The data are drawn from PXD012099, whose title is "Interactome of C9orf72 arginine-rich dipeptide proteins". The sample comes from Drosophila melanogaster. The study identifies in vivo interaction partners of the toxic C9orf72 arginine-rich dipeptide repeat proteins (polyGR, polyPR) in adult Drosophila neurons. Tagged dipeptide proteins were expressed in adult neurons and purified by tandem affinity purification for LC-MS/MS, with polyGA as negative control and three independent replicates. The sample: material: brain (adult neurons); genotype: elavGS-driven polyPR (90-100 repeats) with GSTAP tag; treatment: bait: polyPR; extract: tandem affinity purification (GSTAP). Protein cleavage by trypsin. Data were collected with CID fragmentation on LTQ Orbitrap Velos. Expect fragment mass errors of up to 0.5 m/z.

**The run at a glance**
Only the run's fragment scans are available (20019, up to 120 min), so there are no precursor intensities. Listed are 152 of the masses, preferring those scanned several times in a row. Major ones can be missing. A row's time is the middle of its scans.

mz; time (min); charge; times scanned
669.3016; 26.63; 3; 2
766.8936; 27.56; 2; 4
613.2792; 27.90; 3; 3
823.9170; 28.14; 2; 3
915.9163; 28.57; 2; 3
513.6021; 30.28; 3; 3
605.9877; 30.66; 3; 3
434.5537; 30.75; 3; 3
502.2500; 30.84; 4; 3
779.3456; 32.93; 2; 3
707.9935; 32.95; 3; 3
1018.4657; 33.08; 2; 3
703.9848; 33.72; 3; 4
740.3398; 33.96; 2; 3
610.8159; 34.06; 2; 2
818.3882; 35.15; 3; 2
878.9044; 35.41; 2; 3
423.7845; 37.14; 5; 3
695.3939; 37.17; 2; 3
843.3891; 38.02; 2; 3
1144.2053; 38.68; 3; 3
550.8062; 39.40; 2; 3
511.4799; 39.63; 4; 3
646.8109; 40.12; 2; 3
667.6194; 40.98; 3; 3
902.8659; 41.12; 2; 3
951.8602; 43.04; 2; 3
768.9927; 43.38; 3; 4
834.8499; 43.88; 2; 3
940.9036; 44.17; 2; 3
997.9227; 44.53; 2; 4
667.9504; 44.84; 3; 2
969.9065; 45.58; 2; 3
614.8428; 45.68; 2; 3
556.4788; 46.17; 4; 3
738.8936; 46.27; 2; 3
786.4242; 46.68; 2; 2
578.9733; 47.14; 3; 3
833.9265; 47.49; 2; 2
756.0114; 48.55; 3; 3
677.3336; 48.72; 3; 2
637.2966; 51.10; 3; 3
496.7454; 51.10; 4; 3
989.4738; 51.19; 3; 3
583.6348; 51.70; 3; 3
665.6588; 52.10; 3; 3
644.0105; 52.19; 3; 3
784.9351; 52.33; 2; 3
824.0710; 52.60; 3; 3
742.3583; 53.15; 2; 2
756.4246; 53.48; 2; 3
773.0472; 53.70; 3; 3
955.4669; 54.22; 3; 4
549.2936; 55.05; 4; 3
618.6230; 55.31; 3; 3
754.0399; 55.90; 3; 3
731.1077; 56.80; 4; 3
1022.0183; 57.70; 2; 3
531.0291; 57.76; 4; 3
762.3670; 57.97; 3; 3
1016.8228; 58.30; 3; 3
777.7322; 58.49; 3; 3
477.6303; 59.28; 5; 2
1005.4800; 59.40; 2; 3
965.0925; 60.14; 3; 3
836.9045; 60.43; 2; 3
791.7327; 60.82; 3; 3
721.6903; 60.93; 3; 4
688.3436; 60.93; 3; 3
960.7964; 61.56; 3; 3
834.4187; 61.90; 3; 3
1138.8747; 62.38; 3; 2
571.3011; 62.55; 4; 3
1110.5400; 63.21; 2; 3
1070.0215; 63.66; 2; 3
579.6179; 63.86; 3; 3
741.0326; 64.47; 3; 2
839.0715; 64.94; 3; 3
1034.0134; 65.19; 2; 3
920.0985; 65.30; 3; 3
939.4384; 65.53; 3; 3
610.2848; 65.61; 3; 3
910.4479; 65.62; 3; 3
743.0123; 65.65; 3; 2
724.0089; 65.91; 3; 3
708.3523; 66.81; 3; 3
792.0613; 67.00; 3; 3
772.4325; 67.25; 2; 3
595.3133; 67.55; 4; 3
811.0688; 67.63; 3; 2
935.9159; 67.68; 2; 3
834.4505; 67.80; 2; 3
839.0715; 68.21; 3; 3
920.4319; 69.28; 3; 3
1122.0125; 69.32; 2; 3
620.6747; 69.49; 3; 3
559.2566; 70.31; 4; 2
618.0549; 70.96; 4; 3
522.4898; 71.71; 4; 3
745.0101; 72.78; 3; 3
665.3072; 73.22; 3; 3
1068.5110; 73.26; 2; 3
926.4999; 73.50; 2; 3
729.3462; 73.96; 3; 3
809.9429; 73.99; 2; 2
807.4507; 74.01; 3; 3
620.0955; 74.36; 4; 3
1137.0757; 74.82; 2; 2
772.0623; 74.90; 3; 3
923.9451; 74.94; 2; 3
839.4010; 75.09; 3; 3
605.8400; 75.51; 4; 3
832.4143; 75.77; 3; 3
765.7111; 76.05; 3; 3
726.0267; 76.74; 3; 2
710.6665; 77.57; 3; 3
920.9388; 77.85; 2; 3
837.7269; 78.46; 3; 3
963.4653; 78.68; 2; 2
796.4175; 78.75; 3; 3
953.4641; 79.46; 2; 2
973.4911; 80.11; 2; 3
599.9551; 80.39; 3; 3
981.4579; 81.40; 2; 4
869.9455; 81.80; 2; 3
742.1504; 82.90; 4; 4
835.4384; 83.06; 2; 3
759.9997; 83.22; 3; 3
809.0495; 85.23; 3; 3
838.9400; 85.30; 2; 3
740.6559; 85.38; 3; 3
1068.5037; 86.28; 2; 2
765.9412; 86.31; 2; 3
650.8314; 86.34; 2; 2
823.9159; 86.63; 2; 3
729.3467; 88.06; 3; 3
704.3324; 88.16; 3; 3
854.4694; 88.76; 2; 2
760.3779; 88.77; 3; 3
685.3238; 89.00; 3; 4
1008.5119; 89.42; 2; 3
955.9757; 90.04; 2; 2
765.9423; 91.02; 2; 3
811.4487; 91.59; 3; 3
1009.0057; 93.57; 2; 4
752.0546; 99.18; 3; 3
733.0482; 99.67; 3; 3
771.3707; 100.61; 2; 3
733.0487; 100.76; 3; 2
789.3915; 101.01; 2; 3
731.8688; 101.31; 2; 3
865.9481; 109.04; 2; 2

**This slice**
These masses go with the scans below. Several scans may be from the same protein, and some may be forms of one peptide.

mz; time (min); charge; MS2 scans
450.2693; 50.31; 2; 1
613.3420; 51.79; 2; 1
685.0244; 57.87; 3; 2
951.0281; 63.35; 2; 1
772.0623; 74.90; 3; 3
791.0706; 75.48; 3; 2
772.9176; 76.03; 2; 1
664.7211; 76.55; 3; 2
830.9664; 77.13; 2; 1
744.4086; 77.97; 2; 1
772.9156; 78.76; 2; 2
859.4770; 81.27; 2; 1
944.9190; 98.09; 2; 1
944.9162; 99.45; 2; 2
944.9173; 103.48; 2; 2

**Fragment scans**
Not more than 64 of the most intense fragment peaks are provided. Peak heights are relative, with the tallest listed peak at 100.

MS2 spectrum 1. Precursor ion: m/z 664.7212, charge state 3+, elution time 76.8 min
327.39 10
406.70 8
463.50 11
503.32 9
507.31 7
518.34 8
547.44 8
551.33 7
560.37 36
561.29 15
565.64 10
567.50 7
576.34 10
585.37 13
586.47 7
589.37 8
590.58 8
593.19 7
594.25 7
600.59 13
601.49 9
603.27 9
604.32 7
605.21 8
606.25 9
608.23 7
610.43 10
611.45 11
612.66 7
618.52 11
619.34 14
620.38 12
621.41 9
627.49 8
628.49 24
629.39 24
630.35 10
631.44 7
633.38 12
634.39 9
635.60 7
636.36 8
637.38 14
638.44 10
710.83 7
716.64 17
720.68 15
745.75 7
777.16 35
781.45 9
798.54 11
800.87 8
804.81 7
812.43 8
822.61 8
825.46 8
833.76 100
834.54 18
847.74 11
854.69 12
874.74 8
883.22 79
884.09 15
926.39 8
Putative peptide: NLVILDRIENPAAIAELK
Confidence in the match: 90%
Peak annotations: 327.39 (b_3); 720.68 (y_13++); 777.16 (y_14++); 812.43 (y_8); 833.76 (y_15++); 883.22 (y_16++); 926.39 (y_9)

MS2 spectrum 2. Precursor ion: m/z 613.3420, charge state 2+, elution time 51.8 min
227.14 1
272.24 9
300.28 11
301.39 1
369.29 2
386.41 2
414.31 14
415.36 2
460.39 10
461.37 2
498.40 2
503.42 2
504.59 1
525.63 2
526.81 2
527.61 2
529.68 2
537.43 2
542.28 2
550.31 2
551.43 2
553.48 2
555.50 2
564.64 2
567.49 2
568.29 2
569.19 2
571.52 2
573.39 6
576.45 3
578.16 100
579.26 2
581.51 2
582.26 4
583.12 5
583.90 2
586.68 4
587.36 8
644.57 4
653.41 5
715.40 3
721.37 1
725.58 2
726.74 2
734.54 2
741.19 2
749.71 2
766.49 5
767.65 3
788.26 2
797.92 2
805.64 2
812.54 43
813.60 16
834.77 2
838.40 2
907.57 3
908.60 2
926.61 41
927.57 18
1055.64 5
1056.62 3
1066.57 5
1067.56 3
Putative peptide: [Carbamidomethyl]-IENPAAIAELK
Confidence in the match: 80%
Not ruled out: IE[Carbamidomethyl]NPAAIAELK (5%)
The doubt is over which residue is modified.
Peak annotations under the best match: 272.24 (a_2); 300.28 (b_2); 414.31 (b_3); 415.36 (b_3 iso1); 460.39 (y_4); 461.37 (y_4 iso1); 573.39 (y_5); 582.26 (b_5); 644.57 (y_6); 653.41 (b_6); 715.40 (y_7); 766.49 (b_7); 767.65 (b_7 iso1); 812.54 (y_8); 813.60 (y_8 iso1); 926.61 (y_9); 927.57 (y_9 iso1); 1055.64 (y_10); 1056.62 (y_10 iso1)

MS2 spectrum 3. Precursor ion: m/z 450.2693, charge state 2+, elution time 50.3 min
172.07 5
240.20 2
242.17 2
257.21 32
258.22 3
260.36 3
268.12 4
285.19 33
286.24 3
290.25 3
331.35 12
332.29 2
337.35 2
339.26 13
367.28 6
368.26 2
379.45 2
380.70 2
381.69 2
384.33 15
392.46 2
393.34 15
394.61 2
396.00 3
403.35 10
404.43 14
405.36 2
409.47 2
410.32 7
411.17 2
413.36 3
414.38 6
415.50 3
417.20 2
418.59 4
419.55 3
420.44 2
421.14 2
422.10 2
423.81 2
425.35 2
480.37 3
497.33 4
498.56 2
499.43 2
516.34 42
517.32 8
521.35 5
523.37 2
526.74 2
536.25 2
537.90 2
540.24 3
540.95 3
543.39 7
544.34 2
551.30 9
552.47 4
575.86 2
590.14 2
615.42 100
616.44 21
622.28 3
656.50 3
Putative peptide: [Carbamidomethyl]-NLVILDR
Confidence in the match: 65%
Peak annotations: 172.07 (b_1); 257.21 (a_2); 268.12 (b_2-NH3); 285.19 (b_2); 290.25 (y_2); 367.28 (b_3-NH3); 368.26 (b_3-NH3 iso1); 384.33 (b_3); 403.35 (y_3); 480.37 (b_4-NH3); 497.33 (b_4); 516.34 (y_4); 517.32 (y_4 iso1); 615.42 (y_5); 616.44 (y_5 iso1)

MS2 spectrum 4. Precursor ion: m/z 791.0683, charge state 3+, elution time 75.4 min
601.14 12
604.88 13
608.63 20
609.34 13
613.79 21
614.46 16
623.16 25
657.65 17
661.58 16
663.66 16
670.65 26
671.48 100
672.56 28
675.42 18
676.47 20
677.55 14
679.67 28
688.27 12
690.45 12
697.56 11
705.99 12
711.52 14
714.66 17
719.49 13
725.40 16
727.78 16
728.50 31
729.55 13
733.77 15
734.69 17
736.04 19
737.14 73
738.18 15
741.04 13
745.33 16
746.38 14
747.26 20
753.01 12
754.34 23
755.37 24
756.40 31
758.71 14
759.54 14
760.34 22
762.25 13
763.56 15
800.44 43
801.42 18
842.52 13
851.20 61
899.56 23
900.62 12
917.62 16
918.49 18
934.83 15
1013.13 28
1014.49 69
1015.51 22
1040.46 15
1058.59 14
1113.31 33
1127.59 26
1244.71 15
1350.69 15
Putative peptide: TTLVH[Carbamidomethyl]TFNSWLDVEPQVAEK
Confidence in the match: 25%
Not ruled out: [Carbamidomethyl]-TTLVHTFNSWLDVEPQVAEK (10%)
The doubt is over which residue is modified.
Peak annotations under the best match: 609.34 (b_5); 657.65 (y_11++); 671.48 (y_6); 672.56 (y_6 iso1); 679.67 (b_11++); 737.14 (b_12++); 800.44 (y_7); 801.42 (y_7 iso1); 851.20 (b_14++); 899.56 (y_8 or b_15++); 1013.13 (b_17++); 1014.49 (y_9); 1015.51 (y_9 iso1); 1058.59 (b_9); 1113.31 (b_19++); 1127.59 (y_10); 1244.71 (b_10)

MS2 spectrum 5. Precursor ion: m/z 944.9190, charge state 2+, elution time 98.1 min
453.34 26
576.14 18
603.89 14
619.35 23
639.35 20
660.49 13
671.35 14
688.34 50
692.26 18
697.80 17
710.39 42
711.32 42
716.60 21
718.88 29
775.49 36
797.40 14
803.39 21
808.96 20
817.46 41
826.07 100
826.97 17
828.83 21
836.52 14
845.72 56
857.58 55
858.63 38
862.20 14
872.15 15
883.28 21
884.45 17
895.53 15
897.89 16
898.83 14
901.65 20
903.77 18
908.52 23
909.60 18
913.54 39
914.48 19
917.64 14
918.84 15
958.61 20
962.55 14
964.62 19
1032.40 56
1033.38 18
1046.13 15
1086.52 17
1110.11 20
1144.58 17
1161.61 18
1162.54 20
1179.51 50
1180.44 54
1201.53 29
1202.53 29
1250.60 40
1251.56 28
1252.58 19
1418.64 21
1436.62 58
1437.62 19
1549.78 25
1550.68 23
Putative peptide: AIC[Carbamidomethyl]DDLDQTFAE[Carbamidomethyl]LTGY
Confidence in the match: 90%
Peak annotations: 453.34 (y_4); 639.35 (y_5); 688.34 (b_6); 710.39 (y_6); 803.39 (b_7); 857.58 (y_7); 858.63 (y_7 iso1); 958.61 (y_8); 1032.40 (b_9); 1033.38 (b_9 iso1); 1086.52 (y_9); 1161.61 (b_10-H2O); 1162.54 (b_10-NH3); 1179.51 (b_10); 1201.53 (y_10); 1250.60 (b_11); 1251.56 (b_11 iso1); 1418.64 (b_12-H2O); 1436.62 (b_12); 1437.62 (b_12 iso1); 1549.78 (b_13); 1550.68 (b_13 iso1)

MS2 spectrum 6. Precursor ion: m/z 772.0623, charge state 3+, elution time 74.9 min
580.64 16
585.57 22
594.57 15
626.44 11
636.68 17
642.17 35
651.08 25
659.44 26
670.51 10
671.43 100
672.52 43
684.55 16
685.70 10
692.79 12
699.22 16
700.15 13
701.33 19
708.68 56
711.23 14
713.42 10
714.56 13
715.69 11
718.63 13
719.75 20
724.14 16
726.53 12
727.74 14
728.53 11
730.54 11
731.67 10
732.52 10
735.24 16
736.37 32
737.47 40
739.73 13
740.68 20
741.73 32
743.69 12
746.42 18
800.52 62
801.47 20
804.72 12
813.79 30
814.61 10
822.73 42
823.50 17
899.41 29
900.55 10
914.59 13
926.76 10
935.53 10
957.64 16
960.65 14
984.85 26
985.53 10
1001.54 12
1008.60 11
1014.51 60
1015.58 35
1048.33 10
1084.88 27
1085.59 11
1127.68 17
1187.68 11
Putative peptide: TTLVHTFNSWLDVEPQVAEK
Confidence in the match: 90%
Peak annotations: 594.57 (b_10++); 651.08 (b_11++); 671.43 (y_6); 672.52 (y_6 iso1); 708.68 (b_12++); 800.52 (y_7 or b_7); 822.73 (b_14++); 914.59 (b_8); 984.85 (b_17++); 1001.54 (b_9); 1014.51 (y_9); 1015.58 (y_9 iso1); 1084.88 (b_19++); 1127.68 (y_10); 1187.68 (b_10)

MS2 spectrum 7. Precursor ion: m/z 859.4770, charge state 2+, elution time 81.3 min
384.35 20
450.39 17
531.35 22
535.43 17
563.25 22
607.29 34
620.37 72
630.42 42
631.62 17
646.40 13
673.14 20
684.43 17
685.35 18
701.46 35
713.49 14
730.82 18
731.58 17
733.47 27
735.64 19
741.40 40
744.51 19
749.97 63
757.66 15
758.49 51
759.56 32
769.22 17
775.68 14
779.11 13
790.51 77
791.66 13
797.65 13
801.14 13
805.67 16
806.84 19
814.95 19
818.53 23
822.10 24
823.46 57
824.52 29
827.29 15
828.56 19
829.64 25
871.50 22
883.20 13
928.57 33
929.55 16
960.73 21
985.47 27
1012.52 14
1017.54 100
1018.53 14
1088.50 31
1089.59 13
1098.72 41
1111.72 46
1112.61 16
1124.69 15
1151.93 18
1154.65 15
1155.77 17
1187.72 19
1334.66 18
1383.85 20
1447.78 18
Putative peptide: [Carbamidomethyl]-NVIFVAGLGGIGLDTSK
Confidence in the match: 75%
Peak annotations: 384.35 (b_3); 450.39 (y_4); 531.35 (b_4); 563.25 (y_5); 620.37 (y_6); 630.42 (b_5); 684.43 (b_6-NH3); 701.46 (b_6); 733.47 (y_7); 741.40 (b_7-NH3); 758.49 (b_7); 759.56 (b_7 iso1); 790.51 (y_8); 791.66 (y_8 iso1); 871.50 (b_8); 928.57 (b_9); 929.55 (b_9 iso1); 960.73 (y_10); 985.47 (b_10); 1017.54 (y_11); 1018.53 (y_11 iso1); 1088.50 (y_12); 1089.59 (y_12 iso1); 1098.72 (b_11); 1155.77 (b_12); 1187.72 (y_13); 1334.66 (y_14); 1383.85 (b_14); 1447.78 (y_15)

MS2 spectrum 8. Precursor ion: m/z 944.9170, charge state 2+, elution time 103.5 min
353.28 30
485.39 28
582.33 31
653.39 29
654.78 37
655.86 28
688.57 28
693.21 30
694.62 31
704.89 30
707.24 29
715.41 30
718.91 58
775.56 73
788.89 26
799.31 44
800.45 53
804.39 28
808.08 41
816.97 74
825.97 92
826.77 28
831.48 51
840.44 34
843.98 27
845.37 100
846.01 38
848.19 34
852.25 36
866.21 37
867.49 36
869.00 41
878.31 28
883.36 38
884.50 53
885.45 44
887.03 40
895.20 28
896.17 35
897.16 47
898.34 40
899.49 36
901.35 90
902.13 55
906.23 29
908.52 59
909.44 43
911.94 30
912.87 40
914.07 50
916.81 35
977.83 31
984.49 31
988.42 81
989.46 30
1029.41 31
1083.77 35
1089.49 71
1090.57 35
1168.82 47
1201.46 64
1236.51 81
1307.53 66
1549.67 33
Putative peptide: AIC[Carbamidomethyl]DDLD[Carbamidomethyl]QTFAELTGY
Confidence in the match: 40%
Peak annotations: 582.33 (y_5); 653.39 (y_6); 800.45 (y_7); 901.35 (y_8); 988.42 (b_8); 989.46 (b_8 iso1); 1029.41 (y_9); 1089.49 (b_9); 1090.57 (b_9 iso1); 1201.46 (y_10); 1236.51 (b_10); 1307.53 (b_11); 1549.67 (b_13)

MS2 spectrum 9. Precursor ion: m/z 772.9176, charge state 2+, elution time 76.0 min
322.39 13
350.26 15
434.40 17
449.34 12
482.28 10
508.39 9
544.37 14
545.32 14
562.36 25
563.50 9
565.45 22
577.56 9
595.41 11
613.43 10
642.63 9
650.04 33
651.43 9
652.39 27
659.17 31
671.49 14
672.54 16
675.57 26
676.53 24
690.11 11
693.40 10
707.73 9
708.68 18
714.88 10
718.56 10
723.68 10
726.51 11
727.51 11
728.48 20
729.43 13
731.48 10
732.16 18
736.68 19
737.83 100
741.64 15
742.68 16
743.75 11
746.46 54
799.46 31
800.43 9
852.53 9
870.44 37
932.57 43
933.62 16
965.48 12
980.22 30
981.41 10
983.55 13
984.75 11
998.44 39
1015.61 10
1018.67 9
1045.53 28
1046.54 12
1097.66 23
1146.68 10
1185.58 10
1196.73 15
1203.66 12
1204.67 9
Putative peptide: LDLGTLE[Carbamidomethyl]AIQWTK
Confidence in the match: 90%
Peak annotations: 434.40 (y_3); 482.28 (b_5-H2O); 544.37 (y_4-H2O); 545.32 (y_4-NH3); 562.36 (y_4); 563.50 (y_4 iso1); 595.41 (b_6-H2O); 613.43 (b_6); 650.04 (y_11-H2O++); 659.17 (y_11++); 675.57 (y_5); 728.48 (y_6-H2O); 746.46 (y_6); 799.46 (b_7); 800.43 (b_7 iso1); 852.53 (b_8-H2O); 870.44 (b_8); 932.57 (y_7); 933.62 (y_7 iso1); 965.48 (b_9-H2O); 983.55 (b_9); 1045.53 (y_8); 1046.54 (y_8 iso1); 1146.68 (y_9); 1203.66 (y_10); 1204.67 (y_10 iso1)

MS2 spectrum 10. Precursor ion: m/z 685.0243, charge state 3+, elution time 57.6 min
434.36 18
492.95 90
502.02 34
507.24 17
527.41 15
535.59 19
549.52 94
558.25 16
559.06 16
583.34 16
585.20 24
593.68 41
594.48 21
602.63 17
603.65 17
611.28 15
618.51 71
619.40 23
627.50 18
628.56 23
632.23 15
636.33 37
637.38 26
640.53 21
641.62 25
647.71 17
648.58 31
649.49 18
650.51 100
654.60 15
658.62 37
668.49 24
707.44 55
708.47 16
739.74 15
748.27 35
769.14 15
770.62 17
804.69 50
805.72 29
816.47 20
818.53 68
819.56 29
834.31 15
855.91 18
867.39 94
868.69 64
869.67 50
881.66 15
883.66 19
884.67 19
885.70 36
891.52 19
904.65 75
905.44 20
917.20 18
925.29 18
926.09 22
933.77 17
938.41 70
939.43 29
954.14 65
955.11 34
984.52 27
Putative peptide: [Carbamidomethyl]-LLAHPTQPSLAC[Carbamidomethyl]AENFVK
Confidence in the match: 35%
Not ruled out: LLAH[Carbamidomethyl]PTQPSLAC[Carbamidomethyl]AENFVK (30%)
The doubt is over which residue is modified.
Peak annotations under the best match: 434.36 (y_7++); 502.02 (b_9++); 507.24 (y_4); 558.25 (b_10++); 618.51 (y_11++); 636.33 (y_5); 707.44 (y_6); 708.47 (y_6 iso1); 818.53 (b_7); 819.56 (b_7 iso1); 867.39 (y_7); 885.70 (y_16++); 904.65 (b_16++); 938.41 (y_8); 939.43 (y_8 iso1); 954.14 (b_17++); 984.52 (b_9-H2O)

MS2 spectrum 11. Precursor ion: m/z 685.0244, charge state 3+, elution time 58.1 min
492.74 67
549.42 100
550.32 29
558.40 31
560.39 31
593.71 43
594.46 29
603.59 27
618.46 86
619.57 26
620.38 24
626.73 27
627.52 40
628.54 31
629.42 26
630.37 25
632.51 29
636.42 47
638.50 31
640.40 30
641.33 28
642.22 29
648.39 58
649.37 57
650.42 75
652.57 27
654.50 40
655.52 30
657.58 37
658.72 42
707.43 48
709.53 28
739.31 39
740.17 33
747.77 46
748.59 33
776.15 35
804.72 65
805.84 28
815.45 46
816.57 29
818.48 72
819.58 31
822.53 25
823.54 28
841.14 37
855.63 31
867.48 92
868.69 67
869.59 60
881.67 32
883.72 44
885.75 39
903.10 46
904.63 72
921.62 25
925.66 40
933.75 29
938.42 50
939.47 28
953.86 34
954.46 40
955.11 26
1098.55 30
Putative peptide: [Carbamidomethyl]-LLAHPTQPSLAC[Carbamidomethyl]AENFVK
Confidence in the match: 45%
Not ruled out: LLAH[Carbamidomethyl]PTQPSLAC[Carbamidomethyl]AENFVK (25%)
The doubt is over which residue is modified.
Peak annotations under the best match: 558.40 (b_10++); 618.46 (y_11++); 636.42 (y_5); 707.43 (y_6); 709.53 (b_13++); 818.48 (b_7); 819.58 (b_7 iso1); 867.48 (y_7); 885.75 (y_16++); 904.63 (b_16++); 938.42 (y_8); 939.47 (y_8 iso1)

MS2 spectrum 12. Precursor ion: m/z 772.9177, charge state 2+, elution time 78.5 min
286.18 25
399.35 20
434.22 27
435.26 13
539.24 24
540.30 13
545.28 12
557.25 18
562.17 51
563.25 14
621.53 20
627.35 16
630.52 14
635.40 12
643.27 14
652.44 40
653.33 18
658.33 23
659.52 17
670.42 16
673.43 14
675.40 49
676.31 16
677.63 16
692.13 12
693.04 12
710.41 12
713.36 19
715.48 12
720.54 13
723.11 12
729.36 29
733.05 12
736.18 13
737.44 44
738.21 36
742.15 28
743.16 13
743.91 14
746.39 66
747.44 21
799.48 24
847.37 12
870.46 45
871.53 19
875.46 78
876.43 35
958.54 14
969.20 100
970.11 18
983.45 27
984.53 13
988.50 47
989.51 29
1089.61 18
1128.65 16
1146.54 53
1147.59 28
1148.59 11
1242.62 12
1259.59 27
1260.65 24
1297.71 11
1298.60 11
Putative peptide: [Carbamidomethyl]-LDLGTLEAIQWTK
Confidence in the match: 35%
Not ruled out: LD[Carbamidomethyl]LGTLEAIQWTK (35%)
The doubt is over which residue is modified.
Peak annotations under the best match: 286.18 (b_2); 399.35 (b_3); 434.22 (y_3); 539.24 (b_5-H2O); 545.28 (y_4-NH3 or y_9++); 557.25 (b_5); 562.17 (y_4); 563.25 (y_4 iso1); 630.52 (y_11++); 652.44 (b_6-H2O); 653.33 (b_6-H2O iso1); 658.33 (y_5-NH3); 670.42 (b_6); 675.40 (y_5); 676.31 (y_5 iso1); 729.36 (y_6-NH3); 746.39 (y_6); 747.44 (y_6 iso1); 799.48 (b_7); 870.46 (b_8); 871.53 (b_8 iso1); 875.46 (y_7); 876.43 (y_7 iso1); 983.45 (b_9); 984.53 (b_9 iso1); 988.50 (y_8); 989.51 (y_8 iso1); 1089.61 (y_9); 1146.54 (y_10); 1147.59 (y_10 iso1); 1242.62 (y_11-NH3); 1259.59 (y_11); 1260.65 (y_11 iso1); 1297.71 (b_11); 1298.60 (b_11 iso1)

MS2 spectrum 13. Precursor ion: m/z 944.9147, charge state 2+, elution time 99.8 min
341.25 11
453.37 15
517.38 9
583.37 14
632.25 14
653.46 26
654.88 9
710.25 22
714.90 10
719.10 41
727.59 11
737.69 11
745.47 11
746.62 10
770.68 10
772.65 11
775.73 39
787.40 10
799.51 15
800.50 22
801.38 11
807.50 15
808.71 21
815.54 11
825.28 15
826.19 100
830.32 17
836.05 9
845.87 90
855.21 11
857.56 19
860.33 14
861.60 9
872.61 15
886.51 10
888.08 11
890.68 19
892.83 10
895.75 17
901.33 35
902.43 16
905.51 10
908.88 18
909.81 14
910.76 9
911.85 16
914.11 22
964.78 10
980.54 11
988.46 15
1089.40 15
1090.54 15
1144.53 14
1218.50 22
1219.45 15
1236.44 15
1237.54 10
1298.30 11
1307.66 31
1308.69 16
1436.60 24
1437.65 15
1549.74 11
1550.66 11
Putative peptide: AIC[Carbamidomethyl]D[Carbamidomethyl]DLDQTFAELTGY
Confidence in the match: 30%
Not ruled out: [Carbamidomethyl]-AIC[Carbamidomethyl]DDLDQTFAELTGY (25%); AIC[Carbamidomethyl]DD[Carbamidomethyl]LDQTFAELTGY (20%)
The doubt is over which residue is modified.
Peak annotations under the best match: 453.37 (y_4); 517.38 (b_4); 632.25 (b_5); 653.46 (y_6); 745.47 (b_6); 800.50 (y_7); 801.38 (y_7 iso1); 860.33 (b_7); 901.33 (y_8); 902.43 (y_8 iso1); 988.46 (b_8); 1089.40 (b_9); 1144.53 (y_10); 1218.50 (b_10-H2O); 1219.45 (b_10-H2O iso1); 1236.44 (b_10); 1237.54 (b_10 iso1); 1307.66 (b_11); 1308.69 (b_11 iso1); 1436.60 (b_12); 1437.65 (b_12 iso1); 1549.74 (b_13); 1550.66 (b_13 iso1)

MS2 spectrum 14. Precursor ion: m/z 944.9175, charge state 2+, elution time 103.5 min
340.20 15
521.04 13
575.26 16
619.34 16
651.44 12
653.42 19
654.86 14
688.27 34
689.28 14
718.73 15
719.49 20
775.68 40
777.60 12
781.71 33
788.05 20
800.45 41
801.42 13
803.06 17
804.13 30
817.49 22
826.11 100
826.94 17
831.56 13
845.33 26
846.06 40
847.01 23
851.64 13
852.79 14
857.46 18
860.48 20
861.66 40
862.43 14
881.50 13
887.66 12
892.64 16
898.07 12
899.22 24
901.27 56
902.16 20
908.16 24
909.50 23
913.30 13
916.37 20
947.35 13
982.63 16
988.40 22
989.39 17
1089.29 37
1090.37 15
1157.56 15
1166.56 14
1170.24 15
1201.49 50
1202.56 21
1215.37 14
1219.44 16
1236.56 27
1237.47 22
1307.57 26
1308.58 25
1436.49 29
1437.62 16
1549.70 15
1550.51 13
Same precursor as scan 5, but 5 min later. A modification may sit on another residue here, which would move the fragments between the two sites. Shared peaks include that scan's b_6, b_12, b_13 and y_10.
Putative peptide: AIC[Carbamidomethyl]DDLD[Carbamidomethyl]QTFAELTGY
Confidence in the match: 75%
Peak annotations: 340.20 (y_3); 575.26 (b_5); 653.42 (y_6); 688.27 (b_6); 689.28 (b_6 iso1); 800.45 (y_7); 801.42 (y_7 iso1); 860.48 (b_7); 901.27 (y_8); 902.16 (y_8 iso1); 988.40 (b_8); 989.39 (b_8 iso1); 1089.29 (b_9); 1090.37 (b_9 iso1); 1201.49 (y_10); 1202.56 (y_10 iso1); 1219.44 (b_10-NH3); 1236.56 (b_10); 1237.47 (b_10 iso1); 1307.57 (b_11); 1308.58 (b_11 iso1); 1436.49 (b_12); 1437.62 (b_12 iso1); 1549.70 (b_13); 1550.51 (b_13 iso1)

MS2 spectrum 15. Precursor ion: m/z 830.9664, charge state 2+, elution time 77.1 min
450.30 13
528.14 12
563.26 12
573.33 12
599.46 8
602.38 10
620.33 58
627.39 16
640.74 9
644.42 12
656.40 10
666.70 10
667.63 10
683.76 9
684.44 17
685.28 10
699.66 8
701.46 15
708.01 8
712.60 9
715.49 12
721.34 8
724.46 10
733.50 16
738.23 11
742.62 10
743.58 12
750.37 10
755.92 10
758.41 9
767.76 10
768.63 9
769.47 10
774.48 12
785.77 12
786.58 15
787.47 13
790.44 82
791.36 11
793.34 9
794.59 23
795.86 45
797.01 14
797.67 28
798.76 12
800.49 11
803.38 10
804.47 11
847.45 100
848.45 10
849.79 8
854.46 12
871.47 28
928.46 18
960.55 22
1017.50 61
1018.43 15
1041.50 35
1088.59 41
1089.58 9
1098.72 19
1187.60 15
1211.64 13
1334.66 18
Putative peptide: NVIFVAGLGGIGLDTSK
Confidence in the match: 99%
Peak annotations: 450.30 (y_4); 563.26 (y_5); 573.33 (b_5); 620.33 (y_6); 627.39 (b_6-NH3); 644.42 (b_6); 684.44 (b_7-NH3); 685.28 (b_7-NH3 iso1); 701.46 (b_7); 724.46 (y_15++); 733.50 (y_7); 790.44 (y_8); 791.36 (y_8 iso1); 847.45 (y_9); 848.45 (y_9 iso1); 854.46 (b_9-NH3); 871.47 (b_9); 928.46 (b_10); 960.55 (y_10); 1017.50 (y_11); 1018.43 (y_11 iso1); 1041.50 (b_11); 1088.59 (y_12); 1089.58 (y_12 iso1); 1098.72 (b_12); 1187.60 (y_13); 1211.64 (b_13); 1334.66 (y_14)

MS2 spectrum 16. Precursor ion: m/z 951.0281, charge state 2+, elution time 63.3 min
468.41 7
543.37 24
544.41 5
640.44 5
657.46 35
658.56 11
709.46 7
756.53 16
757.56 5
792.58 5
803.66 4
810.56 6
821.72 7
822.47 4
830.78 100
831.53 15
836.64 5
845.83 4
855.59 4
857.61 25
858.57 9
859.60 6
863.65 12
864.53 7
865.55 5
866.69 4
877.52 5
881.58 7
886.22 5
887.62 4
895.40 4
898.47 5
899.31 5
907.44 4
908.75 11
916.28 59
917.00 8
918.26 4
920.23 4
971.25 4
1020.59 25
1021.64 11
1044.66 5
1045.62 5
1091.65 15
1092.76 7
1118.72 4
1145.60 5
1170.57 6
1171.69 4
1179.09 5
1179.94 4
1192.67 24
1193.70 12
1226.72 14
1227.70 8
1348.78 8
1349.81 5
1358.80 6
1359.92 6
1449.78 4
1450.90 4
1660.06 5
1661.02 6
Putative peptide: [Carbamidomethyl]-LAPITGVTAYTVNPGITR
Confidence in the match: 90%
Peak annotations: 543.37 (y_5); 544.41 (y_5 iso1); 640.44 (y_6-NH3); 657.46 (y_6); 658.56 (y_6 iso1); 709.46 (b_7); 756.53 (y_7); 757.56 (y_7 iso1); 792.58 (b_8-H2O); 810.56 (b_8); 830.78 (y_16++); 857.61 (y_8); 858.57 (y_8 iso1); 863.65 (b_9-H2O); 864.53 (b_9-H2O iso1); 881.58 (b_9); 1020.59 (y_9); 1021.64 (y_9 iso1); 1044.66 (b_10); 1091.65 (y_10); 1092.76 (y_10 iso1); 1145.60 (b_11); 1192.67 (y_11); 1193.70 (y_11 iso1); 1226.72 (b_12-H2O); 1227.70 (b_12-H2O iso1); 1348.78 (y_13); 1349.81 (y_13 iso1); 1358.80 (b_13); 1359.92 (b_13 iso1); 1449.78 (y_14); 1450.90 (y_14 iso1); 1660.06 (y_16); 1661.02 (y_16 iso1)

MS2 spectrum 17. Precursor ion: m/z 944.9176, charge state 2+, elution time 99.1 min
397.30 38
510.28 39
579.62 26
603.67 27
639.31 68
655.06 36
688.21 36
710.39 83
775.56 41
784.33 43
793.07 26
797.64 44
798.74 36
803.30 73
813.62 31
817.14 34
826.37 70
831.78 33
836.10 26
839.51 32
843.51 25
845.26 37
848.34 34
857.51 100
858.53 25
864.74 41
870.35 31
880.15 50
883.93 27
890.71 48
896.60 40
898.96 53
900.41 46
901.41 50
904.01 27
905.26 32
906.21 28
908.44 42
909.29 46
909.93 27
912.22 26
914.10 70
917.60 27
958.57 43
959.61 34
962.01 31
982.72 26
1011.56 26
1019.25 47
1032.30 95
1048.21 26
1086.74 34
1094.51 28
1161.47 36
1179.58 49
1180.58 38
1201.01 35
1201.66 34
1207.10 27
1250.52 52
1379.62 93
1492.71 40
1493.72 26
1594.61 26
Putative peptide: not identified

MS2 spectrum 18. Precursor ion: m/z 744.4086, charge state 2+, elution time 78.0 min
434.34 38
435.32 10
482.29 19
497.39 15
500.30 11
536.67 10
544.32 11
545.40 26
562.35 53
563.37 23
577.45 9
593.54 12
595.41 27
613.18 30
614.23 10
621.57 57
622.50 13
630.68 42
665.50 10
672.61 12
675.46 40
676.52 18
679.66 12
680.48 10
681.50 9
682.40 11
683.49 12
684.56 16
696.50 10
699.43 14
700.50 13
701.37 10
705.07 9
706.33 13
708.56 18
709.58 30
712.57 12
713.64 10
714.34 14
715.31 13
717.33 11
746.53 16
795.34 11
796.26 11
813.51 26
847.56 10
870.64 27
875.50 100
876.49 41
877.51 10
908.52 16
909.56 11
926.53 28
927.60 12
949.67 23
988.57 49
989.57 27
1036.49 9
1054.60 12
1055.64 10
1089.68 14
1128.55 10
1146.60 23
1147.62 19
Compared with scan 9, this peptide measures about 57.02 Da lighter. Shared peaks include scan 9's y_3, y_4, y_5 and y_6. Shifted by that mass: that scan's b_8 to 813.51, b_9 to 926.53, y_7 to 875.50, y_8 to 988.57, y_9 to 1089.68.
Putative peptide: LDLGTLEAIQWTK
Confidence in the match: 99%
Peak annotations: 434.34 (y_3); 435.32 (y_3 iso1); 482.29 (b_5-H2O); 500.30 (b_5); 544.32 (y_4-H2O); 545.40 (y_9++ or y_4-NH3); 562.35 (y_4); 563.37 (y_4 iso1); 595.41 (b_6-H2O); 621.57 (y_11-H2O++); 630.68 (y_11++); 675.46 (y_5); 676.52 (y_5 iso1); 746.53 (y_6); 813.51 (b_8); 875.50 (y_7); 876.49 (y_7 iso1); 908.52 (b_9-H2O); 909.56 (b_9-H2O iso1); 926.53 (b_9); 927.60 (b_9 iso1); 988.57 (y_8); 989.57 (y_8 iso1); 1054.60 (b_10); 1055.64 (b_10 iso1); 1089.68 (y_9); 1146.60 (y_10); 1147.62 (y_10 iso1)

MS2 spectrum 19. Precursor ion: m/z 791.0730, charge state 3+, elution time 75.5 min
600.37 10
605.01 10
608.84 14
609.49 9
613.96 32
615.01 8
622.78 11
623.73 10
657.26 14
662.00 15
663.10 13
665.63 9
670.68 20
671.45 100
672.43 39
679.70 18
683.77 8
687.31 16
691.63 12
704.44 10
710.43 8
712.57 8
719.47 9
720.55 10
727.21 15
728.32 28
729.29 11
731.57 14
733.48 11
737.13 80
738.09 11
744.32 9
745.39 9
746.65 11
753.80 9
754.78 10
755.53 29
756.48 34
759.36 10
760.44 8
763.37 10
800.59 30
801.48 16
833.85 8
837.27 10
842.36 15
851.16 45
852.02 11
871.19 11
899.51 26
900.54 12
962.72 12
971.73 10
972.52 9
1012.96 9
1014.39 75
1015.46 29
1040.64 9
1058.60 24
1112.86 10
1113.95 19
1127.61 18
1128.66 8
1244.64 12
Putative peptide: TTLVH[Carbamidomethyl]TFNSWLDVEPQVAEK
Confidence in the match: 25%
Not ruled out: [Carbamidomethyl]-TTLVHTFNSWLDVEPQVAEK (10%)
The doubt is over which residue is modified.
Peak annotations under the best match: 613.96 (b_10-H2O++); 622.78 (b_10++); 671.45 (y_6); 672.43 (y_6 iso1); 710.43 (b_6); 737.13 (b_12++); 800.59 (y_7); 801.48 (y_7 iso1); 851.16 (b_14++); 899.51 (y_8); 900.54 (y_8 iso1); 1012.96 (b_17++); 1014.39 (y_9); 1015.46 (y_9 iso1); 1058.60 (b_9); 1127.61 (y_10); 1128.66 (y_10 iso1); 1244.64 (b_10)

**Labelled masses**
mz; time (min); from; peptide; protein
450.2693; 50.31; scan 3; [Carbamidomethyl]-NLVILDR (uncertain); Adh, if the peptide is right
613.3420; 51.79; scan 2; [Carbamidomethyl]-IENPAAIAELK (site uncertain); Adh
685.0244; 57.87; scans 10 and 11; [Carbamidomethyl]-LLAHPTQPSLAC[Carbamidomethyl]AENFVK (only a guess); Adh, if the peptide is right
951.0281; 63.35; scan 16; [Carbamidomethyl]-LAPITGVTAYTVNPGITR; Adh
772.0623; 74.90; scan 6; TTLVHTFNSWLDVEPQVAEK; a variant or close relative of Adh
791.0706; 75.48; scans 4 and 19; TTLVH[Carbamidomethyl]TFNSWLDVEPQVAEK (only a guess); a variant or close relative of Adh, if the peptide is right
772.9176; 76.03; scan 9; LDLGTLE[Carbamidomethyl]AIQWTK; Adh
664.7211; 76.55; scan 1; NLVILDRIENPAAIAELK; Adh
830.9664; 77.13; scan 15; NVIFVAGLGGIGLDTSK; Adh
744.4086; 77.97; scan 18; LDLGTLEAIQWTK; Adh
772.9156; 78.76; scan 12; [Carbamidomethyl]-LDLGTLEAIQWTK (only a guess); Adh, if the peptide is right
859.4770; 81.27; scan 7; [Carbamidomethyl]-NVIFVAGLGGIGLDTSK (uncertain); Adh, if the peptide is right
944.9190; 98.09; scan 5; AIC[Carbamidomethyl]DDLDQTFAE[Carbamidomethyl]LTGY; Tm2
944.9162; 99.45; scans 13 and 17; AIC[Carbamidomethyl]D[Carbamidomethyl]DLDQTFAELTGY (only a guess); Tm2, if the peptide is right
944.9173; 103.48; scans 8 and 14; AIC[Carbamidomethyl]DDLD[Carbamidomethyl]QTFAELTGY (uncertain); Tm2, if the peptide is right

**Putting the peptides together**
- Scans 1, 2, 6, 9, 15, 16 and 18: 6 peptides of Alcohol dehydrogenase (Adh, P00334) or of its close relatives. Scans 3, 4, 7, 10, 11, 12 and 19 may belong here too.